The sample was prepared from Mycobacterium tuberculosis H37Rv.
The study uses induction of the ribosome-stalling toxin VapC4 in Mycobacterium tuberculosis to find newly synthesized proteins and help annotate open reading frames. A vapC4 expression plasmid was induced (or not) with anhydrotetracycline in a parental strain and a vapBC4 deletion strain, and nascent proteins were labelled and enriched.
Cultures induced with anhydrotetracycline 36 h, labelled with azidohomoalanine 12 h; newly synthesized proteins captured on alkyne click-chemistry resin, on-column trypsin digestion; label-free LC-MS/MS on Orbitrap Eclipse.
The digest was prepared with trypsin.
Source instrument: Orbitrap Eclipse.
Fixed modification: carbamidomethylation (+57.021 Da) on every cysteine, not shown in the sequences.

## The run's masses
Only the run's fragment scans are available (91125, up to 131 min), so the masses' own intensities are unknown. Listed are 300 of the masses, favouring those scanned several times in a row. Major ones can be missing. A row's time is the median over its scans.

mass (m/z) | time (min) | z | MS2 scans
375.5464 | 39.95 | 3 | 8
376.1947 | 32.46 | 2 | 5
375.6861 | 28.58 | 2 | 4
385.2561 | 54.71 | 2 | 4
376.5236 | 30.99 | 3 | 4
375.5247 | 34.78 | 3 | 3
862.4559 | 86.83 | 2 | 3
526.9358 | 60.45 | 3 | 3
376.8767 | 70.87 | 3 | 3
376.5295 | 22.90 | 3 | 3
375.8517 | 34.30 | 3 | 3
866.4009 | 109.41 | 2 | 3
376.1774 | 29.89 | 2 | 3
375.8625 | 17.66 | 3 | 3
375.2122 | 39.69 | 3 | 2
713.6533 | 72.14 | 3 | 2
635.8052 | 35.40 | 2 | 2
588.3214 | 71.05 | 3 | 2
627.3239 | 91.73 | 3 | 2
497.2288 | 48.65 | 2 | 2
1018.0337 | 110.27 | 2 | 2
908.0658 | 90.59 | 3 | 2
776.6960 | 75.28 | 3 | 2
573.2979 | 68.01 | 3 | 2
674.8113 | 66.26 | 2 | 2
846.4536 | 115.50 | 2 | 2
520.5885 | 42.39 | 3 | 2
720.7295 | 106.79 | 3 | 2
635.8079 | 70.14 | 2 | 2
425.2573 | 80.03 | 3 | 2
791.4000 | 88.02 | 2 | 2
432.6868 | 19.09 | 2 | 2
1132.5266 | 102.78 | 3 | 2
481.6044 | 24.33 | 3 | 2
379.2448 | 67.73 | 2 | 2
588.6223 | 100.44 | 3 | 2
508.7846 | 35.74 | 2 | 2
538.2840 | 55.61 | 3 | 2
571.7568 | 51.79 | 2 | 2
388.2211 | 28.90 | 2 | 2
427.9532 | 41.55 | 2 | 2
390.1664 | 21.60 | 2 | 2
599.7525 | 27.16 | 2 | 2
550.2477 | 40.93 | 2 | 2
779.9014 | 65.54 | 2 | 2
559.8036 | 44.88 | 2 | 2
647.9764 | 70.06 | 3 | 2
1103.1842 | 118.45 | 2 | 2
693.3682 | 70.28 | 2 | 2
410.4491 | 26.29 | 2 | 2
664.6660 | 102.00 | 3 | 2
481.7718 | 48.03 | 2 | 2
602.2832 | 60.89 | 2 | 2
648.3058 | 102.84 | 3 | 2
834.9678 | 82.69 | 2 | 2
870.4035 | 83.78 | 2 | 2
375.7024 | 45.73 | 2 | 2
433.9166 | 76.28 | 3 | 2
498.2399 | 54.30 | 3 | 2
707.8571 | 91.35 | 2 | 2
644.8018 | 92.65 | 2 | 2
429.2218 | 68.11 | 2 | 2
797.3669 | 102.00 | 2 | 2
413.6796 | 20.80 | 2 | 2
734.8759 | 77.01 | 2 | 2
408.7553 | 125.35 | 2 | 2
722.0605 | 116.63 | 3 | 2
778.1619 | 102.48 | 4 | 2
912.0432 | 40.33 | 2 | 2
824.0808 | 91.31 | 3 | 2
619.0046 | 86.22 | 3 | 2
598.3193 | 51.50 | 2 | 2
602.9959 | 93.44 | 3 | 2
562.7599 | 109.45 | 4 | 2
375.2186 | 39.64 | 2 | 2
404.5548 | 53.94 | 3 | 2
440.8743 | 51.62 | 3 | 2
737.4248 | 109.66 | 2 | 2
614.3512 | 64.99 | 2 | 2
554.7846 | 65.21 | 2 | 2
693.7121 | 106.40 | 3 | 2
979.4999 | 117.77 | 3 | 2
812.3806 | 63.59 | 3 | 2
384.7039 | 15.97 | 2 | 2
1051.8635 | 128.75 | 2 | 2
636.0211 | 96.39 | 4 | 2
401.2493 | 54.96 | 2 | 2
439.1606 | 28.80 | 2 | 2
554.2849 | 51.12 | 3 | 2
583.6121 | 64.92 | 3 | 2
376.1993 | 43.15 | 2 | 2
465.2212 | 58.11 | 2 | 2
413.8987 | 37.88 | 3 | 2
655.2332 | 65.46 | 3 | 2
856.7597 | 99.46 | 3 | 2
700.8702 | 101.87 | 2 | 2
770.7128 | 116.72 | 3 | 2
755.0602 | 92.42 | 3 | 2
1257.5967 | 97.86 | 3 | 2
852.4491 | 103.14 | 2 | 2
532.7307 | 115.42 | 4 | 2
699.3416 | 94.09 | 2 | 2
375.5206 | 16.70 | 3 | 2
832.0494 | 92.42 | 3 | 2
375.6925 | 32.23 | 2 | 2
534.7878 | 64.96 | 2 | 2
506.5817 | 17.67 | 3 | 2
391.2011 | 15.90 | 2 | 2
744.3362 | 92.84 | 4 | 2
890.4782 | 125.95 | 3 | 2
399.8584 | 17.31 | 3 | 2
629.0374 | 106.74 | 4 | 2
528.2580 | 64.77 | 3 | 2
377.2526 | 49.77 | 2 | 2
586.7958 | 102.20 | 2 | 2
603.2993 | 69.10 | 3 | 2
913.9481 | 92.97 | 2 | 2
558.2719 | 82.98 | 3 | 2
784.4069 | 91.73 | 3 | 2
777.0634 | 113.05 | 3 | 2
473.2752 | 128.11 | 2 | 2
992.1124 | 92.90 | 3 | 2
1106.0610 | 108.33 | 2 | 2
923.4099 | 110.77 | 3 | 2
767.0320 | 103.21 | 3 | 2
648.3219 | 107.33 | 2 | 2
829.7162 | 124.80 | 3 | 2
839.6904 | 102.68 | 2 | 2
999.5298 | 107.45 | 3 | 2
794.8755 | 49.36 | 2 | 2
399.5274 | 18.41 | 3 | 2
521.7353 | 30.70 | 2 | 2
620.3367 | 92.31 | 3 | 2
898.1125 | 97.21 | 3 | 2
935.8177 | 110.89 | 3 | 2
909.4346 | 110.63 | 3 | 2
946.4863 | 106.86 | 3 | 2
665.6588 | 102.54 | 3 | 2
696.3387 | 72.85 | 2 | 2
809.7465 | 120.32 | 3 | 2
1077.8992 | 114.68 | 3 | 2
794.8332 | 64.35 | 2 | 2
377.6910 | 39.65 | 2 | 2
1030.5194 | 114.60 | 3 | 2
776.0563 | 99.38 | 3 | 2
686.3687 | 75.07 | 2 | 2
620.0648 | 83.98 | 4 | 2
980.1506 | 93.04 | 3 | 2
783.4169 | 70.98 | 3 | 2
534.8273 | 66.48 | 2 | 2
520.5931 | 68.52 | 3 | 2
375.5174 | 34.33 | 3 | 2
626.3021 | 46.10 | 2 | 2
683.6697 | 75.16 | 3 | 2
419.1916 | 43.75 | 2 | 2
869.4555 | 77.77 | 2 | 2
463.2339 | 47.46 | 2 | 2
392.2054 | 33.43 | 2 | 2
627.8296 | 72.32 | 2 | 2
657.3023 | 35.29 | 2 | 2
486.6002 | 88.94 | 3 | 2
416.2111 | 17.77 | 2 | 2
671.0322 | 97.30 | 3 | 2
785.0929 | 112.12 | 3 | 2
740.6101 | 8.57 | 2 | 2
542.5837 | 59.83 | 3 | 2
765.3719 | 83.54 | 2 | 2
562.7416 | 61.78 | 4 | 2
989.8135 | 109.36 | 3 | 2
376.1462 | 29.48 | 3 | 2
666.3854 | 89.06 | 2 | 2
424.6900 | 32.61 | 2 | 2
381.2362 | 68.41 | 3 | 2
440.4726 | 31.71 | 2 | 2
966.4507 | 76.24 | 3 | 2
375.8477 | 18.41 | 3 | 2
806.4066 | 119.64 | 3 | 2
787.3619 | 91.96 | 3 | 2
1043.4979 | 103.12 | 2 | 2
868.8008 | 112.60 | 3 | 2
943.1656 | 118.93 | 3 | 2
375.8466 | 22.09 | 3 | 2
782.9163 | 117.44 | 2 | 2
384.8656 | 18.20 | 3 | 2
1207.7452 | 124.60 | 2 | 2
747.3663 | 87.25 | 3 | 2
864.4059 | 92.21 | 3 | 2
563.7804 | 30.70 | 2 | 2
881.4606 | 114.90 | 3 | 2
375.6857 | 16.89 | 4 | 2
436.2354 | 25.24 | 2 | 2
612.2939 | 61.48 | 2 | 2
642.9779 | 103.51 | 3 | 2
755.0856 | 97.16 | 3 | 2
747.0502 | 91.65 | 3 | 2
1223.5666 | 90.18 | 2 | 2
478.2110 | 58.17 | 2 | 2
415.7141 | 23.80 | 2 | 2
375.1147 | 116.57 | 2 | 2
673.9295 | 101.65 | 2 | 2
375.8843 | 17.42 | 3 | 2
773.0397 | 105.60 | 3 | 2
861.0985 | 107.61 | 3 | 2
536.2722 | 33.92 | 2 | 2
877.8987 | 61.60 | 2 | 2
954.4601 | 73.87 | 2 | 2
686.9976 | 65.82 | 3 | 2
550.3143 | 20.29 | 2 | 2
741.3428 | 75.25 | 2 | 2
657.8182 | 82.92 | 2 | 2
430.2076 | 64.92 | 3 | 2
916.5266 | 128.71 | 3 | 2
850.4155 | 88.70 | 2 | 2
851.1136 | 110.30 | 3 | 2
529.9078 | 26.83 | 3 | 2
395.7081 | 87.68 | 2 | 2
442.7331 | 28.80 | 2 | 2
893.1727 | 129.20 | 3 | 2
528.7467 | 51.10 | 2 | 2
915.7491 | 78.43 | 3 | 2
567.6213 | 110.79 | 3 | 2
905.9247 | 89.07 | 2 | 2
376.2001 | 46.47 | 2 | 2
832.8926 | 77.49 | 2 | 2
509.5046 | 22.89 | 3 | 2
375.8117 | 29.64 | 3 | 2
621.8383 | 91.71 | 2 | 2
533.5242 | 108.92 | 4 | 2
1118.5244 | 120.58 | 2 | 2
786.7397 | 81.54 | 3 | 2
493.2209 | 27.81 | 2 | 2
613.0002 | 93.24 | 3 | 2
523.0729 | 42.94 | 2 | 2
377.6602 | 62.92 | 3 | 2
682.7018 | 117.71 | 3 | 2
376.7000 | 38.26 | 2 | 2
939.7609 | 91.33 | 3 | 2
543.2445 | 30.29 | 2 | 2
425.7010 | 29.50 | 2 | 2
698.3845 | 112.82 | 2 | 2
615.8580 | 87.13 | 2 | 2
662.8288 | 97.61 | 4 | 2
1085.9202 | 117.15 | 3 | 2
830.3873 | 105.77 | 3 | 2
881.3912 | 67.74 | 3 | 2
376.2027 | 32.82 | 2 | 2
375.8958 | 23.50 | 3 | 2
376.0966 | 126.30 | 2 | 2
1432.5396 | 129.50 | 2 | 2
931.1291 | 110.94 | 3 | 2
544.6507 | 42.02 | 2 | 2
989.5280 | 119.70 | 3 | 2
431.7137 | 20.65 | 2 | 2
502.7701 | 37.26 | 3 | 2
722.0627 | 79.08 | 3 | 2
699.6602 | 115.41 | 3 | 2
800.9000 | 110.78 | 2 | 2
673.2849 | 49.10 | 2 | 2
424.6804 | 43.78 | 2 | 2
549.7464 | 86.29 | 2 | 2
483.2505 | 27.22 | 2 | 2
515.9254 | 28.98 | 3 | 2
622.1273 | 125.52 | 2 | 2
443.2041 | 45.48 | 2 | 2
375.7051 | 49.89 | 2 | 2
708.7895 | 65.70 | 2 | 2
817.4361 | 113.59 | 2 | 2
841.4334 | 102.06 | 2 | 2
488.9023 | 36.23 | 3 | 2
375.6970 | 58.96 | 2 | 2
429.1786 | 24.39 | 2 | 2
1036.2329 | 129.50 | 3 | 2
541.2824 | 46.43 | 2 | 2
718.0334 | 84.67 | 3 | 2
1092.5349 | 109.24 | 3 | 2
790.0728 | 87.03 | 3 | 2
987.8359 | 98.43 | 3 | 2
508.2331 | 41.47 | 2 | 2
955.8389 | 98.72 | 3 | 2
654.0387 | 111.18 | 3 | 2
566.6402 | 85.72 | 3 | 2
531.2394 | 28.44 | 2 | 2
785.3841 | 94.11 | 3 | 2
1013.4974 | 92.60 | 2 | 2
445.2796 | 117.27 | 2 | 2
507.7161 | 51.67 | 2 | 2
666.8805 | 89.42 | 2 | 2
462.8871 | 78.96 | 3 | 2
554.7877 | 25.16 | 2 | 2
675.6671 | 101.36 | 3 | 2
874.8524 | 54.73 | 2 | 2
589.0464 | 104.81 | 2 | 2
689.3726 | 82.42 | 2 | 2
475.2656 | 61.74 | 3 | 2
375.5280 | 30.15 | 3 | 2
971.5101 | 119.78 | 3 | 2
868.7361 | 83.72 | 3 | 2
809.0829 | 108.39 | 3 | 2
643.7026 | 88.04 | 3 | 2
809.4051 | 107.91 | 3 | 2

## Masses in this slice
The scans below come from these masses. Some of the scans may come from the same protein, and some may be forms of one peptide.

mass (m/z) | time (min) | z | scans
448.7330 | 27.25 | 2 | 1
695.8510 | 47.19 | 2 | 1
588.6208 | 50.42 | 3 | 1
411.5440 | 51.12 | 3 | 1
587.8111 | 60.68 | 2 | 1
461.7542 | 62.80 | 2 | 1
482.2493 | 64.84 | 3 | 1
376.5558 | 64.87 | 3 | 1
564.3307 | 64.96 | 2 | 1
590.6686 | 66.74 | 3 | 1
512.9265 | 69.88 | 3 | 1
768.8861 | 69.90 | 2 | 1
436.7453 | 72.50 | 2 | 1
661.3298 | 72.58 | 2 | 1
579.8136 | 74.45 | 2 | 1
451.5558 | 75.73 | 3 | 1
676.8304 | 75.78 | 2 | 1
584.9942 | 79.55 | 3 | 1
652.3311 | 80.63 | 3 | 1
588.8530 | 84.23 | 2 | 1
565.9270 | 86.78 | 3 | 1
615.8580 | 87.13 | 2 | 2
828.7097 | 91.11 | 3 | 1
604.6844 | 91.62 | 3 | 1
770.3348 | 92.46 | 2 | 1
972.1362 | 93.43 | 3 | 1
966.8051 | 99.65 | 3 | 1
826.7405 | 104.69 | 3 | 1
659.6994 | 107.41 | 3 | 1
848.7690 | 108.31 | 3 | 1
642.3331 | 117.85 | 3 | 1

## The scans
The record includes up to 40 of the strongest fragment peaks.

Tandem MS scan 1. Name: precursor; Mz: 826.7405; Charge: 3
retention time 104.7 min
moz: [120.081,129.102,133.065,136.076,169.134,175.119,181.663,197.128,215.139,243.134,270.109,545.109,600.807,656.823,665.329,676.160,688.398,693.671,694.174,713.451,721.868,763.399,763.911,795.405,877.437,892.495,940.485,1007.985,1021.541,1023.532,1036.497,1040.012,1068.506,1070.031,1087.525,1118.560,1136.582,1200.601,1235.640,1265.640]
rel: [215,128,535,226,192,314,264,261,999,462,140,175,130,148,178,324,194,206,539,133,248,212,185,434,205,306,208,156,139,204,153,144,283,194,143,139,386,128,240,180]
Fragment assignments: 175.12 -> y1 | 688.40 -> y6 | 940.49 -> y8 | 1087.53 -> y9 | 1200.60 -> y10 | 600.81 -> y10^2+ | 665.33 -> y11^2+ | 721.87 -> y12^2+ | 795.41 -> y13^2+ | 1068.51 -> y18^2+ | 243.13 -> b2 | 215.14 -> a2 | 270.11 -> int. GPD | 120.08 -> imm F | 136.08 -> imm Y
Peptide call: EIVGPDNYFLELM(ox)DHGLTIER picked at isotope +1 [confident]

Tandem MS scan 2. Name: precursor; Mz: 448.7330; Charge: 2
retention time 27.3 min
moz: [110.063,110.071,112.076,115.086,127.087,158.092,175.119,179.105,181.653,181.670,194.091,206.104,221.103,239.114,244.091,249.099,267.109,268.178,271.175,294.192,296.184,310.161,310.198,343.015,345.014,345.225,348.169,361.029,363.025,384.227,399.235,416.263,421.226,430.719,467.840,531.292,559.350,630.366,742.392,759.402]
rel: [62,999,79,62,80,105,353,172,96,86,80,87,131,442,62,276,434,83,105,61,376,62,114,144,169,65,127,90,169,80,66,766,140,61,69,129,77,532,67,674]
Fragment assignments: 175.12 -> y1 | 345.23 -> y3 | 416.26 -> y4 | 531.29 -> y5 | 630.37 -> y6 | 759.40 -> y7 | 267.11 -> b2 | 158.09 -> y1-NH3 | 271.18 -> y2-NH3 | 399.24 -> y4-NH3 | 249.10 -> b2-H2O | 348.17 -> b3-H2O | 239.11 -> a2 | 244.09 -> int. DAG | 110.07 -> imm H
Peptide call: HEVDAGLR [confident]

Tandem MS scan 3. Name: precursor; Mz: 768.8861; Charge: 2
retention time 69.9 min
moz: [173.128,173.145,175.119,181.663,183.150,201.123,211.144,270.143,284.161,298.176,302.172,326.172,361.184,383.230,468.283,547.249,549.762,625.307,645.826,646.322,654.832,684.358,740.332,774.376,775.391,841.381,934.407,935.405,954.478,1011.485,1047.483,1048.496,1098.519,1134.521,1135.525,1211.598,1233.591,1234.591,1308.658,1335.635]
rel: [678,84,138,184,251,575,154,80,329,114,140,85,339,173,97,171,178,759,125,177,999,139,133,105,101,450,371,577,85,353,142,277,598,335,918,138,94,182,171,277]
Fragment assignments: 175.12 -> y1 | 625.31 -> y5 | 740.33 -> y6 | 841.38 -> y7 | 1011.49 -> y9 | 1098.52 -> y10 | 549.76 -> y10^2+ | 1211.60 -> y11 | 1308.66 -> y12 | 654.83 -> y12^2+ | 326.17 -> b3 | 645.83 -> y12-H2O^2+ | 646.32 -> y12-NH3^2+ | 201.12 -> a2 | 298.18 -> a3 | 183.15 -> int. IP-CO | 211.14 -> int. IP | 468.28 -> int. PLSGI
Peptide call: DIPLSGITDPSHER [confident]
Apparently also in the isolation window: TVTVSICQVADGER, 2+, precursor 767.88. Ions: 302.17 -> b3 | 361.18 -> y3 | 547.25 -> y5 | 774.38 -> y7 | 934.41 -> y8 | 1047.48 -> y9 | 1134.52 -> y10 | 1233.59 -> y11

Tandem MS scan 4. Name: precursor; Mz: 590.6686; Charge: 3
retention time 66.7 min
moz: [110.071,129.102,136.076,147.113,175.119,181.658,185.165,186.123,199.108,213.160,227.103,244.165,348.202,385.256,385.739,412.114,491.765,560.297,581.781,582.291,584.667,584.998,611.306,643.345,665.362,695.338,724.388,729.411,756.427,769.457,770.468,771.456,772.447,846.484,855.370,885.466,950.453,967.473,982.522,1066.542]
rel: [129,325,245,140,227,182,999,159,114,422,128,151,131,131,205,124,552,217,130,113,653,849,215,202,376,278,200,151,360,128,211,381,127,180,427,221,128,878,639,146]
Fragment assignments: 175.12 -> y1 | 385.26 -> y3 | 643.35 -> y5 | 756.43 -> y6 | 885.47 -> y7 | 982.52 -> y8 | 491.77 -> y8^2+ | 560.30 -> y9^2+ | 665.36 -> y11^2+ | 729.41 -> y12^2+ | 770.47 -> b7-H2O | 771.46 -> b7-NH3 | 385.74 -> b7-H2O^2+ | 584.67 -> p-H2O^3+ | 585.00 -> p-NH3^3+ | 199.11 -> int. PE-CO | 227.10 -> int. PE | 348.20 -> int. PIH | 110.07 -> imm H
Peptide call: QAIKPIHPELEEPLR [confident]

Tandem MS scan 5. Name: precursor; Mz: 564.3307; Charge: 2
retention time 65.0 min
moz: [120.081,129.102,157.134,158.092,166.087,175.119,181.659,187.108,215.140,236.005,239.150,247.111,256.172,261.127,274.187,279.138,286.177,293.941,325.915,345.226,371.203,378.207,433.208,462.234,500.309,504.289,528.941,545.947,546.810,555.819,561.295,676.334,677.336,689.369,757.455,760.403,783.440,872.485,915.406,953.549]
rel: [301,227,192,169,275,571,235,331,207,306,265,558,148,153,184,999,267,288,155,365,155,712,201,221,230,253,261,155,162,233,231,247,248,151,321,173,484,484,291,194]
Fragment assignments: 175.12 -> y1 | 345.23 -> y3 | 757.46 -> y7 | 872.49 -> y8 | 371.20 -> b3 | 783.44 -> b7 | 953.55 -> b9 | 158.09 -> y1-NH3 | 239.15 -> b2-NH3 | 555.82 -> p-NH3^2+
Peptide call: VRDGLLEIGR [probable]

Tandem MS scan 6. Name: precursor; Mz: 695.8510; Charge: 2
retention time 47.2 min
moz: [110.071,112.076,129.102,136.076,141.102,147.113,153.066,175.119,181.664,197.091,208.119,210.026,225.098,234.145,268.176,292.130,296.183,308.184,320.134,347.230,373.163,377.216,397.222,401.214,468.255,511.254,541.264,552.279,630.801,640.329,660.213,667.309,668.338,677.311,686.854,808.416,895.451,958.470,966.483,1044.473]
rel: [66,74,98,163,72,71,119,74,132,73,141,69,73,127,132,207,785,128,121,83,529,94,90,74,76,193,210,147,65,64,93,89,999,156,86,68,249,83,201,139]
Fragment assignments: 147.11 -> y1 | 234.15 -> y2 | 347.23 -> y3 | 808.42 -> y7 | 895.45 -> y8 | 966.48 -> y9 | 552.28 -> y10^2+ | 1044.47 -> b10 | 129.10 -> y1-H2O | 630.80 -> y12-NH3^2+ | 686.85 -> p-H2O^2+ | 110.07 -> imm H
Peptide call: LSSHASFEGQLSK [confident]

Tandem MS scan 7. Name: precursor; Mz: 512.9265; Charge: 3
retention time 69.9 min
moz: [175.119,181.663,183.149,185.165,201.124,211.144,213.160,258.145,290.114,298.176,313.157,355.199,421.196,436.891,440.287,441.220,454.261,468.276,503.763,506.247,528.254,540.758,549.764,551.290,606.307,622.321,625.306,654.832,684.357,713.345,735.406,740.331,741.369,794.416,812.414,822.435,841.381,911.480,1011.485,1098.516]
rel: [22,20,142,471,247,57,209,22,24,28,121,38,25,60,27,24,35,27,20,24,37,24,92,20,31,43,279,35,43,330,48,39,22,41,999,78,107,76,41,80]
Same neutral mass as scan 3, at another charge and at about the same time. The peaks in common include that scan's y1, y5, y6, y7, y9, y10, y10^2+ and y12^2+.
Fragment assignments: 175.12 -> y1 | 441.22 -> y3 | 528.25 -> y4 | 625.31 -> y5 | 313.16 -> y5^2+ | 740.33 -> y6 | 841.38 -> y7 | 421.20 -> y7^2+ | 1011.49 -> y9 | 506.25 -> y9^2+ | 1098.52 -> y10 | 549.76 -> y10^2+ | 606.31 -> y11^2+ | 654.83 -> y12^2+ | 436.89 -> y12^3+ | 540.76 -> y10-H2O^2+ | 201.12 -> a2 | 298.18 -> a3 | 258.15 -> int. LSG | 355.20 -> int. PLSG
Peptide call: DIPLSGITDPSHER [confident]

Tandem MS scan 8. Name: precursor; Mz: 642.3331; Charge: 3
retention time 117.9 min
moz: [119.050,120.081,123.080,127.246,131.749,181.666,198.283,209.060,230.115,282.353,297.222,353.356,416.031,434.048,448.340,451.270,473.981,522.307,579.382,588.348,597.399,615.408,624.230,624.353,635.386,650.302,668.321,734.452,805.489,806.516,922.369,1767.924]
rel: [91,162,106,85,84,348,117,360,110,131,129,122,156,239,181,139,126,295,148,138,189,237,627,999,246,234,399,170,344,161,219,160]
Fragment assignments: 451.27 -> y3 | 522.31 -> y4 | 635.39 -> y5 | 734.45 -> y6 | 805.49 -> y7 | 624.35 -> y11^2+ | 922.37 -> b8 | 120.08 -> imm F
Peptide call: M(ox)QPTGFEDVVAVIALYR [probable]

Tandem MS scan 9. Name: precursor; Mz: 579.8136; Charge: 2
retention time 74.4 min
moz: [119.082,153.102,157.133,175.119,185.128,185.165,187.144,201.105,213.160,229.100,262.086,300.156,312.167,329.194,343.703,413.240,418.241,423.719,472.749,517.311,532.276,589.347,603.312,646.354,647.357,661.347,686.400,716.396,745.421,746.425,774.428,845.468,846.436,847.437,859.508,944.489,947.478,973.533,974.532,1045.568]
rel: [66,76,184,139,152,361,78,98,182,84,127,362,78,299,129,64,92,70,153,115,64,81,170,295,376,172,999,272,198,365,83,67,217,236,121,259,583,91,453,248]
Fragment assignments: 175.12 -> y1 | 532.28 -> y4 | 603.31 -> y5 | 716.40 -> y6 | 847.44 -> y7 | 944.49 -> y8 | 472.75 -> y8^2+ | 187.14 -> a2
Peptide call: ITPMLAEVER [confident]
Apparently also in the isolation window: IADLVEVAATR, 2+, precursor 579.33. Ions: 185.13 -> b2 | 300.16 -> b3 | 413.24 -> b4 | 418.24 -> y4 | 517.31 -> y5 | 646.35 -> y6 | 745.42 -> y7 | 973.53 -> y9

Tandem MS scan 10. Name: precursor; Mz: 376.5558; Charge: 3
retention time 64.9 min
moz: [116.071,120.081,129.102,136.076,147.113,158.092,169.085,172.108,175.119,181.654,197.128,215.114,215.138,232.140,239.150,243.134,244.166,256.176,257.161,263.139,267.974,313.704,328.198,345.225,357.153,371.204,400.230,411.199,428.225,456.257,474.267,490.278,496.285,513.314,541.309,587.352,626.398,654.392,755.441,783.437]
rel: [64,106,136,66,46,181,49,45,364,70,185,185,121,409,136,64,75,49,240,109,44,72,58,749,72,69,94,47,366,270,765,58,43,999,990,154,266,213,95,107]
The same neutral mass as scan 5, in a different charge state and at about the same time. Recurring here: that scan's b3, b7, y1 and y3.
Fragment assignments: 175.12 -> y1 | 232.14 -> y2 | 345.23 -> y3 | 474.27 -> y4 | 587.35 -> y5 | 256.18 -> b2 | 371.20 -> b3 | 428.23 -> b4 | 541.31 -> b5 | 654.39 -> b6 | 783.44 -> b7 | 158.09 -> y1-NH3 | 215.11 -> y2-NH3 | 328.20 -> y3-NH3 | 456.26 -> y4-H2O | 239.15 -> b2-NH3 | 120.08 -> b2-NH3^2+ | 411.20 -> b4-NH3 | 400.23 -> a4 | 513.31 -> a5 | 626.40 -> a6 | 755.44 -> a7 | 215.14 -> int. LE-CO | 243.13 -> int. LE
Peptide call: VRDGLLEIGR [confident]

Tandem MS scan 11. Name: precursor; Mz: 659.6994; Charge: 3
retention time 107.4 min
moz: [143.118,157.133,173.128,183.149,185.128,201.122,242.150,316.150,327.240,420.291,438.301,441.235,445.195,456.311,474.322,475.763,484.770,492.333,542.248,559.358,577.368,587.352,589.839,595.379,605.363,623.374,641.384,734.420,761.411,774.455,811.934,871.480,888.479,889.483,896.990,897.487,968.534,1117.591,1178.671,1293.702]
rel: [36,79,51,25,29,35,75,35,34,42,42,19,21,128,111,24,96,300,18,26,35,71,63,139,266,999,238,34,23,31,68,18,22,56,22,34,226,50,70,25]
Fragment assignments: 734.42 -> y6 | 871.48 -> y7 | 968.53 -> y8 | 484.77 -> y8^2+ | 1178.67 -> y10 | 589.84 -> y10^2+ | 1293.70 -> y11 | 761.41 -> y13^2+ | 811.93 -> y14^2+ | 896.99 -> y16^2+ | 185.13 -> b2 | 242.15 -> b3 | 475.76 -> y8-H2O^2+ | 888.48 -> y16-NH3^2+ | 157.13 -> a2 | 445.20 -> int. TDID | 897.49 -> y16^2+ M+1
Peptide call: ALGITDIDPIPHGLLFER [confident]

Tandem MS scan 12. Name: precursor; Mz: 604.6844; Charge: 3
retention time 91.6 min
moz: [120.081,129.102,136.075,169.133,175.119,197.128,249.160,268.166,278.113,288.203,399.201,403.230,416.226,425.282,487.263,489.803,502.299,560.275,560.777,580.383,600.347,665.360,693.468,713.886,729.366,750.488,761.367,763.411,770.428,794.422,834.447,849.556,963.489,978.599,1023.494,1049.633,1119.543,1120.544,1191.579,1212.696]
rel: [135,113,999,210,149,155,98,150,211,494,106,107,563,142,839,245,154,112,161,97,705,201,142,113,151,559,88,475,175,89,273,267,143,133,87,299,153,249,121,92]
Fragment assignments: 175.12 -> y1 | 416.23 -> y4 | 487.26 -> y5 | 600.35 -> y6 | 763.41 -> y7 | 834.45 -> y8 | 963.49 -> y9 | 580.38 -> b6 | 693.47 -> b7 | 750.49 -> b8 | 849.56 -> b9 | 425.28 -> b9^2+ | 978.60 -> b10 | 489.80 -> b10^2+ | 1049.63 -> b11 | 1212.70 -> b12 | 399.20 -> y4-NH3 | 136.08 -> imm Y
Peptide call: AGIKPIIGVEAYIAPGSR [confident]

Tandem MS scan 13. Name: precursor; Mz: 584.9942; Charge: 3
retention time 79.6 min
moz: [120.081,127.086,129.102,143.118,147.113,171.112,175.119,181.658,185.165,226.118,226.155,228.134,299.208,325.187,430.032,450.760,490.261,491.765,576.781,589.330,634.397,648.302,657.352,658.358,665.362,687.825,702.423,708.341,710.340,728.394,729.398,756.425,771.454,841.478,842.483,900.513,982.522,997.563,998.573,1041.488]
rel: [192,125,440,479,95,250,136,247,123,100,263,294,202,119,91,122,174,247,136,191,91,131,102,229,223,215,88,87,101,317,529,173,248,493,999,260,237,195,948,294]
Against scan 4, the neutral mass is about 17.02 Da lighter. Shared peaks include scan 4's y1, y6, y8, y8^2+ and y11^2+.
Fragment assignments: 175.12 -> y1 | 756.43 -> y6 | 982.52 -> y8 | 491.77 -> y8^2+ | 665.36 -> y11^2+ | 634.40 -> b6 | 771.45 -> b7
Peptide call: (pyro)-QAIKPIHPELEEPLR [probable]
Apparently also in the isolation window: AVGVLADLQGPK, 2+, precursor 584.34. Ions: 147.11 -> y1 | 171.11 -> b2 | 228.13 -> b3 | 728.39 -> y7 | 841.48 -> y8 | 997.56 -> y10

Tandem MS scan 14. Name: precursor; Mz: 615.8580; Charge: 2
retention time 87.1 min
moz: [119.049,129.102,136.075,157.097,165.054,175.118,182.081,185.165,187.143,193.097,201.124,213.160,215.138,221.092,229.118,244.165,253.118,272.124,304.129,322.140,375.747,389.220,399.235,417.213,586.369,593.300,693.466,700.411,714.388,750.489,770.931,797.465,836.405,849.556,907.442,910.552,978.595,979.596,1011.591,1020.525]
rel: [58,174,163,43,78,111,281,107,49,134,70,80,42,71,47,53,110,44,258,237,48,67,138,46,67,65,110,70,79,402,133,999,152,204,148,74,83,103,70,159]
Against scan 12, the neutral mass is about 581.33 Da lighter. Recurring here: that scan's b7, b8, b9 and b10. Shifted by that mass: scan 12's y7 to 182.08 (y1 here), y8 to 253.12 (y2 here).
Fragment assignments: 182.08 -> y1 | 253.12 -> y2 | 693.47 -> b7 | 750.49 -> b8 | 375.75 -> b8^2+ | 849.56 -> b9 | 978.60 -> b10 | 136.08 -> imm Y | 979.60 -> b10 M+1
Peptide call: AGIKPIIGVEAY [probable]

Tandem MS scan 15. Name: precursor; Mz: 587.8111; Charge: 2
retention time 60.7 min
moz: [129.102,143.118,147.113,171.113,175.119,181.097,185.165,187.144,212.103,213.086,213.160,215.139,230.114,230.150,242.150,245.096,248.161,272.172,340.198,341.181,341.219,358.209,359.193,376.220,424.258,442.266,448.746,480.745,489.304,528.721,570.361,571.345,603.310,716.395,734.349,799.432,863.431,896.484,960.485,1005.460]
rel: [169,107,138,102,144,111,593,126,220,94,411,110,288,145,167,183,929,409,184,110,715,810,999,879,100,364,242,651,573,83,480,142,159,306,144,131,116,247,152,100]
Compared with scan 9, this peptide measures about 16.00 Da heavier. Recurring here: that scan's y1, y5 and y6. Shifted by that mass, divided by the ion's charge: scan 9's y7 to 863.43, y8 to 960.49, y8^2+ to 480.75.
Fragment assignments: 175.12 -> y1 | 603.31 -> y5 | 716.40 -> y6 | 863.43 -> y7 | 960.49 -> y8 | 480.75 -> y8^2+ | 215.14 -> b2 | 799.43 -> y7-CH4SO | 896.48 -> y8-CH4SO | 448.75 -> y8-CH4SO^2+ | 187.14 -> a2
Peptide call: ITPM(ox)LAEVER [probable]

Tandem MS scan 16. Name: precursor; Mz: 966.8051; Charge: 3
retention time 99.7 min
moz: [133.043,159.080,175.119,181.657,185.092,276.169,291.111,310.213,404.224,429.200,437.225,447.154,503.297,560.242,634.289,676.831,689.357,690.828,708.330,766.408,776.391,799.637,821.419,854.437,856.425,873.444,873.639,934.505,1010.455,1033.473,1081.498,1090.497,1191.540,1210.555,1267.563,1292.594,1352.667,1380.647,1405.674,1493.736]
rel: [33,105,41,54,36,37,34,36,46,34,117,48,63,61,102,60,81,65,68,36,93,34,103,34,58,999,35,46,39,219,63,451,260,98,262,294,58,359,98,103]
Fragment assignments: 175.12 -> y1 | 276.17 -> y2 | 404.22 -> y3 | 503.30 -> y4 | 689.36 -> y6 | 776.39 -> y7 | 873.44 -> y8 | 437.23 -> y8^2+ | 1033.47 -> y9 | 1090.50 -> y10 | 1191.54 -> y11 | 1292.59 -> y12 | 1405.67 -> y13 | 447.15 -> b4 | 560.24 -> b5 | 1010.46 -> b9 | 1081.50 -> b10 | 1210.56 -> b11 | 1267.56 -> b12 | 634.29 -> b12^2+ | 1380.65 -> b13 | 690.83 -> b13^2+ | 1493.74 -> b14 | 854.44 -> b16^2+ | 856.43 -> y8-NH3 | 185.09 -> int. PS | 429.20 -> int. DAEL | 133.04 -> imm C(cam)
Peptide call: MDAELIAEHAEGIIITTGCPSGEVQTR [confident]

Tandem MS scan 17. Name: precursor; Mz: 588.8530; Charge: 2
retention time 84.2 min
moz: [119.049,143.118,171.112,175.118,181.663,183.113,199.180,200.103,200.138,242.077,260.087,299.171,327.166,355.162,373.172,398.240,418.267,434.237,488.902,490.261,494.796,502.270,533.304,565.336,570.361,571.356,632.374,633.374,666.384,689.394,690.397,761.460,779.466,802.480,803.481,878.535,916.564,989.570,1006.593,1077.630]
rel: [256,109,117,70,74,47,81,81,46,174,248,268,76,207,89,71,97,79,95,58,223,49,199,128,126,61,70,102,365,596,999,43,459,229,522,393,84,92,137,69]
Fragment assignments: 418.27 -> y4 | 565.34 -> y5 | 666.38 -> y6 | 779.47 -> y7 | 878.54 -> y8 | 1006.59 -> y9 | 1077.63 -> y10 | 171.11 -> b2 | 299.17 -> b3 | 398.24 -> b4 | 761.46 -> y7-H2O | 989.57 -> y9-NH3 | 494.80 -> y9-H2O^2+ | 143.12 -> a2
Peptide call: VAQVITFGTIK [confident]
Apparently also in the isolation window: DGSLLGVVTASR, 2+, precursor 587.83. Ions: 175.12 -> y1 | 260.09 -> b3 | 373.17 -> b4 | 434.24 -> y4 | 533.30 -> y5 | 632.37 -> y6 | 689.39 -> y7 | 802.48 -> y8

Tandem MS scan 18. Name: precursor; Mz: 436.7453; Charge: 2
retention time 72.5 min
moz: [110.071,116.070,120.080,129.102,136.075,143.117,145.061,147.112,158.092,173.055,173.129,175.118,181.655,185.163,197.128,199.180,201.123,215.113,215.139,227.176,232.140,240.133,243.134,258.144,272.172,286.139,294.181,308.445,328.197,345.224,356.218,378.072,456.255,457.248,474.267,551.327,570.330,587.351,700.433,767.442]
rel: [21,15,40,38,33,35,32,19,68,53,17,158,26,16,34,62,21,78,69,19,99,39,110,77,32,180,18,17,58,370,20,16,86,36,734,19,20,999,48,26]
Relative to scan 10, this peptide measures about 255.17 Da lighter. Recurring here: that scan's y1, y2, y3, y4 and y5. Shifted by that mass: that scan's b4 to 173.06 (b2 here), b5 to 286.14 (b3 here).
Fragment assignments: 175.12 -> y1 | 232.14 -> y2 | 345.22 -> y3 | 474.27 -> y4 | 587.35 -> y5 | 294.18 -> y5^2+ | 700.43 -> y6 | 173.06 -> b2 | 286.14 -> b3 | 158.09 -> y1-NH3 | 215.11 -> y2-NH3 | 328.20 -> y3-NH3 | 456.26 -> y4-H2O | 570.33 -> y5-NH3 | 145.06 -> a2 | 258.14 -> a3 | 199.18 -> int. LL-CO | 215.14 -> int. LE-CO | 227.18 -> int. LL | 243.13 -> int. LE | 356.22 -> int. LLE
Peptide call: DGLLEIGR [confident]

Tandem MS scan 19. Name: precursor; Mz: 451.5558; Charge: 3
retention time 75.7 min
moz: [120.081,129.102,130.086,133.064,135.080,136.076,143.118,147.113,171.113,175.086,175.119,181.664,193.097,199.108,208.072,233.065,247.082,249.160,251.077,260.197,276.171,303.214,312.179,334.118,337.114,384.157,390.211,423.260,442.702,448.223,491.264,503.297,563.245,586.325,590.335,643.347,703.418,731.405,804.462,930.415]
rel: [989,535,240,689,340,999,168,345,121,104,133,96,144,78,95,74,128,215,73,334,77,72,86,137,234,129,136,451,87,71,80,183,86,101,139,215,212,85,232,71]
Fragment assignments: 147.11 -> y1 | 260.20 -> y2 | 423.26 -> y3 | 586.33 -> y4 | 643.35 -> y5 | 276.17 -> b2 | 129.10 -> y1-H2O | 130.09 -> y1-NH3 | 384.16 -> int. GYY | 448.22 -> int. KFDG | 120.08 -> imm F | 136.08 -> imm Y
Peptide call: FKFDGDGYYLK [confident]

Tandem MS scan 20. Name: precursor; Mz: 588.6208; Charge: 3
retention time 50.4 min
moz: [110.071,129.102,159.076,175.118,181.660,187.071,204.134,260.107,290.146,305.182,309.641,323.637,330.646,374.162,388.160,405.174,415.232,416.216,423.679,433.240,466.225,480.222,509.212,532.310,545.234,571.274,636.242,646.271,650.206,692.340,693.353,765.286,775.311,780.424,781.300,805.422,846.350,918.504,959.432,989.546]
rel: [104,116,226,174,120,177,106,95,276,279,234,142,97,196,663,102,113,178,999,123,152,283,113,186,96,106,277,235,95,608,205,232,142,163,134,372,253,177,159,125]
Fragment assignments: 204.13 -> y2 | 305.18 -> y3 | 433.24 -> y4 | 532.31 -> y5 | 692.34 -> y6 | 805.42 -> y7 | 918.50 -> y8 | 989.55 -> y9 | 187.07 -> b2 | 509.21 -> b5 | 646.27 -> b6 | 323.64 -> b6^2+ | 775.31 -> b7 | 388.16 -> b7^2+ | 846.35 -> b8 | 423.68 -> b8^2+ | 959.43 -> b9 | 480.22 -> b9^2+ | 129.10 -> y1-H2O | 415.23 -> y4-H2O | 416.22 -> y4-NH3 | 159.08 -> a2 | 260.11 -> int. CV | 110.07 -> imm H
Peptide call: DAAHNHEALLCVQTGK [confident]

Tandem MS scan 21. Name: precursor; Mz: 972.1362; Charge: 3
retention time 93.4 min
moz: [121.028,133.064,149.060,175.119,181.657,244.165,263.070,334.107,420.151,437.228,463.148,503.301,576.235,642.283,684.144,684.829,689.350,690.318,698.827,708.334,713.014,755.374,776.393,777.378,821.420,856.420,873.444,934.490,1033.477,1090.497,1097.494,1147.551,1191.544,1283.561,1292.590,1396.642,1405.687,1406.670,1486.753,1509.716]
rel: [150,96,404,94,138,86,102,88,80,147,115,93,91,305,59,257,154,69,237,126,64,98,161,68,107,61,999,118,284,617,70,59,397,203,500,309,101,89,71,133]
Compared with scan 16, the neutral mass is about 15.99 Da heavier. Shared peaks include that scan's y7, y8, y8^2+, y9, y10, y11, y12 and y13. Moved by the same mass, divided by the ion's charge: scan 16's b4 to 463.15, b5 to 576.24, b10 to 1097.49, b12 to 1283.56, b12^2+ to 642.28.
Fragment assignments: 175.12 -> y1 | 503.30 -> y4 | 689.35 -> y6 | 776.39 -> y7 | 873.44 -> y8 | 437.23 -> y8^2+ | 1033.48 -> y9 | 1090.50 -> y10 | 1191.54 -> y11 | 1292.59 -> y12 | 1405.69 -> y13 | 263.07 -> b2 | 334.11 -> b3 | 463.15 -> b4 | 576.24 -> b5 | 1097.49 -> b10 | 1283.56 -> b12 | 642.28 -> b12^2+ | 1396.64 -> b13 | 698.83 -> b13^2+ | 1509.72 -> b14 | 755.37 -> b14^2+ | 856.42 -> y8-NH3
Peptide call: M(ox)DAELIAEHAEGIIITTGCPSGEVQTR [confident]

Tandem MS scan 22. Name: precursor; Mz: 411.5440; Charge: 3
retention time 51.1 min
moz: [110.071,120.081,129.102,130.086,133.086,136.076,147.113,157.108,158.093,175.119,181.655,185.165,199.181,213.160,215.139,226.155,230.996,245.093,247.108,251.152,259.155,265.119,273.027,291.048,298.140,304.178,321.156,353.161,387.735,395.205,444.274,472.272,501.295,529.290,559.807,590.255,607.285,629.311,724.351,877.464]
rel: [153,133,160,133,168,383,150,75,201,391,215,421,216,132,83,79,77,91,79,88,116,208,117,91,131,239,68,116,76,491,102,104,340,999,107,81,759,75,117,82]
Fragment assignments: 175.12 -> y1 | 395.21 -> y3 | 607.29 -> y5 | 304.18 -> b2 | 472.27 -> b4 | 529.29 -> b5 | 157.11 -> y1-H2O | 158.09 -> y1-NH3 | 321.16 -> y2-NH3 | 247.11 -> y4-NH3^2+ | 590.26 -> y5-NH3 | 444.27 -> a4 | 501.30 -> a5 | 120.08 -> imm F | 136.08 -> imm Y
Peptide call: RFPAGPPDGYR [confident]

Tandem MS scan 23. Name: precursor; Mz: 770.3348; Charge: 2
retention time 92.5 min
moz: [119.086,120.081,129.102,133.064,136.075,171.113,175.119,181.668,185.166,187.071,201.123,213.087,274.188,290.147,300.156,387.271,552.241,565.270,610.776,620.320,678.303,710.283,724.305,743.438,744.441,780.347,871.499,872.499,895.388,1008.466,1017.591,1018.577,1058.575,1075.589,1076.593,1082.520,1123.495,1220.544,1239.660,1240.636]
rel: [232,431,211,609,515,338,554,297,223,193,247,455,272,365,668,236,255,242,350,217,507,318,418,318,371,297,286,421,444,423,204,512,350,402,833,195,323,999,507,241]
Fragment assignments: 175.12 -> y1 | 290.15 -> y2 | 552.24 -> y4 | 780.35 -> y6 | 895.39 -> y7 | 1008.47 -> y8 | 1123.50 -> y9 | 1220.54 -> y10 | 610.78 -> y10^2+ | 120.08 -> imm F
Peptide call: TSMPDIDIDFDDR [confident]

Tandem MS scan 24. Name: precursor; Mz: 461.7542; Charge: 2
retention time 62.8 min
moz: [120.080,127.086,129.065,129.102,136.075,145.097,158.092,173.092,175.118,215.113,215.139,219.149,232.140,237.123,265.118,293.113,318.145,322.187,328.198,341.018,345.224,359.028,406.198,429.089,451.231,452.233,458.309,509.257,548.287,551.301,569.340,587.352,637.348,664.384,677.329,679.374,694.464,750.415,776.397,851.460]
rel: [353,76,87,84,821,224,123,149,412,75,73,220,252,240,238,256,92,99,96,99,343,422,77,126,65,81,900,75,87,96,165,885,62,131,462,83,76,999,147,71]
Fragment assignments: 175.12 -> y1 | 232.14 -> y2 | 345.22 -> y3 | 458.31 -> y4 | 587.35 -> y5 | 750.42 -> y6 | 851.46 -> y7 | 173.09 -> b2 | 158.09 -> y1-NH3 | 215.11 -> y2-NH3 | 328.20 -> y3-NH3 | 569.34 -> y5-H2O | 318.15 -> b3-H2O | 145.10 -> a2 | 237.12 -> int. TY-CO | 265.12 -> int. TY | 293.11 -> int. YE | 406.20 -> int. YEL | 136.08 -> imm Y
Peptide call: ATYELLGR [confident]

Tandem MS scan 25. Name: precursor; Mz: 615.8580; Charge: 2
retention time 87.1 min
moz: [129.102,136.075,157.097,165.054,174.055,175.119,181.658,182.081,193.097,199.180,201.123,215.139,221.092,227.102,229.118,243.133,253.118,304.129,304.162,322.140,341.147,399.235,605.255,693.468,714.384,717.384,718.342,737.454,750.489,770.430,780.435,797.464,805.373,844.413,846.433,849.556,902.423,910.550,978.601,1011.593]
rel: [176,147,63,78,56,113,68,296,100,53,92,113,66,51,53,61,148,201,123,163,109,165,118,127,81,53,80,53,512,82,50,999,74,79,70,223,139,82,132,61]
The same precursor as scan 14 and at about the same time. Shared peaks include scan 14's b7, b8, b9, b10, y1 and y2.
Fragment assignments: 182.08 -> y1 | 253.12 -> y2 | 693.47 -> b7 | 750.49 -> b8 | 849.56 -> b9 | 978.60 -> b10 | 136.08 -> imm Y
Peptide call: AGIKPIIGVEAY [probable]

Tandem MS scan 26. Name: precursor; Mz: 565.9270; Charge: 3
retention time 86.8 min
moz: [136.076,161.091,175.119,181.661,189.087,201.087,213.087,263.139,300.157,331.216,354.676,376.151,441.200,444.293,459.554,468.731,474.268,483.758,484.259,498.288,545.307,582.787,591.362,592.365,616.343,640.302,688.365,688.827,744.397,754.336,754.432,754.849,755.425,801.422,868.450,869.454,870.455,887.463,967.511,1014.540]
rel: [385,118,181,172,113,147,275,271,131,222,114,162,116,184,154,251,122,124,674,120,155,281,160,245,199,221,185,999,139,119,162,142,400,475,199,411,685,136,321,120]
Fragment assignments: 175.12 -> y1 | 331.22 -> y2 | 354.68 -> y5^2+ | 468.73 -> y7^2+ | 582.79 -> y9^2+ | 640.30 -> y10^2+ | 688.83 -> y11^2+ | 459.55 -> y11^3+ | 754.34 -> y12^2+ | 189.09 -> b2 | 161.09 -> a2 | 441.20 -> int. PDID
Peptide call: TSMPDIDIDFDDRR [confident]
Apparently also in the isolation window: AEVVVIAGGVGGAAAEAVR, 3+, precursor 565.98. Ions: 201.09 -> b2 | 300.16 -> b3 | 474.27 -> y4 | 545.31 -> y5 | 616.34 -> y6 | 744.40 -> y8 | 801.42 -> y9 | 1014.54 -> y12

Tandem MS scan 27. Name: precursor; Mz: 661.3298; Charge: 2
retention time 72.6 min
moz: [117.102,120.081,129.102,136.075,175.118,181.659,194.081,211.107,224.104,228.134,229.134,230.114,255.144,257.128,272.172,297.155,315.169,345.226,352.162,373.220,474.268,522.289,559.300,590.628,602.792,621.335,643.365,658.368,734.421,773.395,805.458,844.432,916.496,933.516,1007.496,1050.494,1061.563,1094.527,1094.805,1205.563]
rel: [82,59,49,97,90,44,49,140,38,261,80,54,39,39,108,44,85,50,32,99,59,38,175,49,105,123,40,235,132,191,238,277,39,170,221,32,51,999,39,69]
Fragment assignments: 175.12 -> y1 | 272.17 -> y2 | 373.22 -> y3 | 559.30 -> y4 | 658.37 -> y5 | 773.40 -> y6 | 844.43 -> y7 | 1007.50 -> y8 | 1094.53 -> y9 | 228.13 -> b2 | 315.17 -> b3 | 1050.49 -> b9 | 255.14 -> y2-NH3 | 1205.56 -> y10-NH3 | 602.79 -> y10-H2O^2+ | 211.11 -> b2-NH3 | 297.16 -> b3-H2O | 136.08 -> imm Y
Peptide call: VQSYADVWTPR [confident]
Apparently also in the isolation window: GTTQQALFEVAR, 2+, precursor 660.85. Ions: 345.23 -> y3 | 474.27 -> y4 | 621.34 -> y5 | 734.42 -> y6 | 805.46 -> y7 | 933.52 -> y8

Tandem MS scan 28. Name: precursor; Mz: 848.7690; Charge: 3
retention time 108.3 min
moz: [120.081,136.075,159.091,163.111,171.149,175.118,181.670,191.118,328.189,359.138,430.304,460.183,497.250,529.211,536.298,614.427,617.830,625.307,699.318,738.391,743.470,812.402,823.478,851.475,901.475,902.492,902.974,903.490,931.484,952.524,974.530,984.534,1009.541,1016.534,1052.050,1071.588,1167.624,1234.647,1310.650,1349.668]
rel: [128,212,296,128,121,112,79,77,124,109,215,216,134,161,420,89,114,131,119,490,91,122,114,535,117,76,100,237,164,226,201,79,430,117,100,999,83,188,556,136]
Fragment assignments: 430.30 -> y4 | 614.43 -> y6 | 743.47 -> y7 | 903.49 -> y8 | 974.53 -> y9 | 1071.59 -> y10 | 536.30 -> y10^2+ | 1234.65 -> y11 | 617.83 -> y11^2+ | 1349.67 -> y12 | 497.25 -> b4 | 625.31 -> b6 | 738.39 -> b7 | 851.48 -> b8 | 952.52 -> b9 | 1009.54 -> b10 | 1310.65 -> b12 | 812.40 -> b15-H2O^2+ | 823.48 -> a8 | 359.14 -> int. GWD | 460.18 -> int. TGWD | 529.21 -> int. PACEA | 136.08 -> imm Y | 159.09 -> imm W
Peptide call: RPQDGAIITGWDYPACEAIGLLK [confident]

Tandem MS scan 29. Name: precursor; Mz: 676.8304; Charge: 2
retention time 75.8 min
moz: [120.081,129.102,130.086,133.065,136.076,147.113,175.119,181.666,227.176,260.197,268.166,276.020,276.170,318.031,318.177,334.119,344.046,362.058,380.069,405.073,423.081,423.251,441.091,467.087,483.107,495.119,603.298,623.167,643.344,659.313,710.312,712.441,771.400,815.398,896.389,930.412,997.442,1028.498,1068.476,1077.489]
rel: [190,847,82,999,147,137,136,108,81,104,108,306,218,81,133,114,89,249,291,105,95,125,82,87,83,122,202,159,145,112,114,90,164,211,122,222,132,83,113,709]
The same neutral mass as scan 19, at another charge and at about the same time. The peaks in common include scan 19's b2, y1, y2 and y5.
Fragment assignments: 147.11 -> y1 | 260.20 -> y2 | 643.34 -> y5 | 815.40 -> y7 | 1077.49 -> y9 | 603.30 -> y10^2+ | 276.17 -> b2 | 710.31 -> b6 | 129.10 -> y1-H2O | 130.09 -> y1-NH3 | 120.08 -> imm F | 136.08 -> imm Y
Peptide call: FKFDGDGYYLK [confident]

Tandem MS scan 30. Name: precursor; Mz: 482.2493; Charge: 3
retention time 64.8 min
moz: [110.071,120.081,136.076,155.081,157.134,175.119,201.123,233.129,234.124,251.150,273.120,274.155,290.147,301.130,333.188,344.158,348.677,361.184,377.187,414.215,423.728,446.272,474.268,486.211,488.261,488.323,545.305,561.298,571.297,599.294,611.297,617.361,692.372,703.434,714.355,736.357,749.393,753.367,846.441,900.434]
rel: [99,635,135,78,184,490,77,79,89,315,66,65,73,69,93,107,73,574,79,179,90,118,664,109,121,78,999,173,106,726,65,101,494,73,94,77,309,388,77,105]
Fragment assignments: 175.12 -> y1 | 290.15 -> y2 | 361.18 -> y3 | 474.27 -> y4 | 545.31 -> y5 | 692.37 -> y6 | 749.39 -> y7 | 846.44 -> y8 | 423.73 -> y8^2+ | 251.15 -> b2 | 414.22 -> b3 | 599.29 -> b5 | 348.68 -> b6^2+ | 753.37 -> b7 | 377.19 -> b7^2+ | 900.43 -> b8 | 273.12 -> y2-NH3 | 344.16 -> y3-NH3 | 571.30 -> a5 | 155.08 -> int. PG | 301.13 -> int. HY | 486.21 -> int. HYGQ | 110.07 -> imm H | 120.08 -> imm F | 136.08 -> imm Y
Peptide call: IHYGQPGFAIADR [confident]

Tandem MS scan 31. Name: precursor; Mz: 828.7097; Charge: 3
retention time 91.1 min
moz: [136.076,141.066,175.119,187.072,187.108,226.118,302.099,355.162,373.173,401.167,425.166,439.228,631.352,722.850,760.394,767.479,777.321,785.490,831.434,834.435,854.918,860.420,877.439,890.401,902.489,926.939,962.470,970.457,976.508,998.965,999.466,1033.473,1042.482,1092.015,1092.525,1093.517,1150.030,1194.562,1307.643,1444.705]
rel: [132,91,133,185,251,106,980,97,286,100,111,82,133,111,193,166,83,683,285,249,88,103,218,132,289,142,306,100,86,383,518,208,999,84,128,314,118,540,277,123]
Fragment assignments: 175.12 -> y1 | 631.35 -> y6 | 760.39 -> y7 | 831.43 -> y8 | 962.47 -> y9 | 1093.52 -> y10 | 1194.56 -> y11 | 1307.64 -> y12 | 1444.71 -> y13 | 722.85 -> y13^2+ | 854.92 -> y15^2+ | 926.94 -> y17^2+ | 970.46 -> y18^2+ | 998.97 -> y19^2+ | 1042.48 -> y20^2+ | 1092.02 -> y21^2+ | 187.07 -> b2 | 302.10 -> b3 | 401.17 -> b4 | 1033.47 -> y20-H2O^2+ | 373.17 -> a4 | 187.11 -> int. VS | 136.08 -> imm Y | 999.47 -> y19^2+ M+1 | 1092.53 -> y21^2+ M+1
Peptide call: ADDVSGSGSYTHLTMMAENATGLR [confident]

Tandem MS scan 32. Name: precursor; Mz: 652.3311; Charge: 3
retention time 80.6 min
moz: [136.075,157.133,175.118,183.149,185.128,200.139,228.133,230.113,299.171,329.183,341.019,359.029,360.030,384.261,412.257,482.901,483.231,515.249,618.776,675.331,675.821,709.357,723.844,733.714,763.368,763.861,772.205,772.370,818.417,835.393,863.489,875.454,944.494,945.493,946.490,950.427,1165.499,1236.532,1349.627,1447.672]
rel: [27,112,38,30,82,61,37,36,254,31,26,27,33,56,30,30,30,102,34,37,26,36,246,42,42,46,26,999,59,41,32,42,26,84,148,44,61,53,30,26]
Fragment assignments: 175.12 -> y1 | 835.39 -> y6 | 950.43 -> y7 | 1165.50 -> y9 | 1236.53 -> y10 | 618.78 -> y10^2+ | 1349.63 -> y11 | 723.84 -> y12^2+ | 772.37 -> y13^2+ | 185.13 -> b2 | 299.17 -> b3 | 412.26 -> b4 | 709.36 -> b13^2+ | 329.18 -> y5-H2O^2+ | 763.37 -> y13-H2O^2+ | 763.86 -> y13-NH3^2+ | 157.13 -> a2 | 384.26 -> a4 | 200.14 -> int. LN-CO | 228.13 -> int. LN | 136.08 -> imm Y
Peptide call: ALNIPPLATNDCHYVTR [confident]

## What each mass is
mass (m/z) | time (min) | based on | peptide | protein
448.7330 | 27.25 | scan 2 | HEVDAGLR | dnaE1
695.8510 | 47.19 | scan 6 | LSSHASFEGQLSK | dnaE1
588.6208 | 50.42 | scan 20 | DAAHNHEALLCVQTGK | dnaE1
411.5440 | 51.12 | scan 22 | RFPAGPPDGYR | dnaE1
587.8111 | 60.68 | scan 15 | ITPM(ox)LAEVER | dnaE1
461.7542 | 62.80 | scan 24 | ATYELLGR | dnaE1
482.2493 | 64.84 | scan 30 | IHYGQPGFAIADR | dnaE1
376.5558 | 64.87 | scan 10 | VRDGLLEIGR | dnaE1
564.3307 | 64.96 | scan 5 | VRDGLLEIGR | dnaE1
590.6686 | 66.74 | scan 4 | QAIKPIHPELEEPLR | dnaE1
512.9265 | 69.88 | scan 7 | DIPLSGITDPSHER | dnaE1
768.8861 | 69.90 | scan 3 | DIPLSGITDPSHER | dnaE1
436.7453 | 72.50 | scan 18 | DGLLEIGR | dnaE1
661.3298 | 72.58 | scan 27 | VQSYADVWTPR | dnaE1
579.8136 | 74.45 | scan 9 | ITPMLAEVER | dnaE1
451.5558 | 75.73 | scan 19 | FKFDGDGYYLK | dnaE1
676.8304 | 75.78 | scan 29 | FKFDGDGYYLK | dnaE1
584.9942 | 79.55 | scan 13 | (pyro)-QAIKPIHPELEEPLR | dnaE1
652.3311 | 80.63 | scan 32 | ALNIPPLATNDCHYVTR | dnaE1
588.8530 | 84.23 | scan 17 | VAQVITFGTIK | dnaE1
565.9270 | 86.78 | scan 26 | TSMPDIDIDFDDRR | dnaE1
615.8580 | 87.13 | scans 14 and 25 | AGIKPIIGVEAY | dnaE1
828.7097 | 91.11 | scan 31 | ADDVSGSGSYTHLTMMAENATGLR | dnaE1
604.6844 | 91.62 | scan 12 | AGIKPIIGVEAYIAPGSR | dnaE1
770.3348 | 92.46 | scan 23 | TSMPDIDIDFDDR | dnaE1
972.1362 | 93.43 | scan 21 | M(ox)DAELIAEHAEGIIITTGCPSGEVQTR | dnaE1
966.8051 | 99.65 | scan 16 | MDAELIAEHAEGIIITTGCPSGEVQTR | dnaE1
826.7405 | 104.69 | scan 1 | EIVGPDNYFLELM(ox)DHGLTIER picked at isotope +1 | dnaE1
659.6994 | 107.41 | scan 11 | ALGITDIDPIPHGLLFER | dnaE1
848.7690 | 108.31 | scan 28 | RPQDGAIITGWDYPACEAIGLLK | dnaE1
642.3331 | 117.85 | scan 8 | M(ox)QPTGFEDVVAVIALYR | dnaE1

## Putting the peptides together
- Scans 1, 2, 3, 4, 5, 6, 7, 8, 9, 10, 11, 12, 13, 14, 15, 16, 17, 18, 19, 20, 21, 22, 23, 24, 25, 26, 27, 28, 29, 30, 31 and 32: 25 peptides of DNA polymerase III subunit alpha (dnaE1, P9WNT7). These scans cover residues 28-37, 64-81, 96-119, 124-136, 140-166, 184-204, 206-248, 256-266, 293-303, 323-330, 332-342, 393-410, 417-430, 447-457, 468-480, 493-506, 563-585, 623-630, 651-667 and 687-701 of its 1184 residues.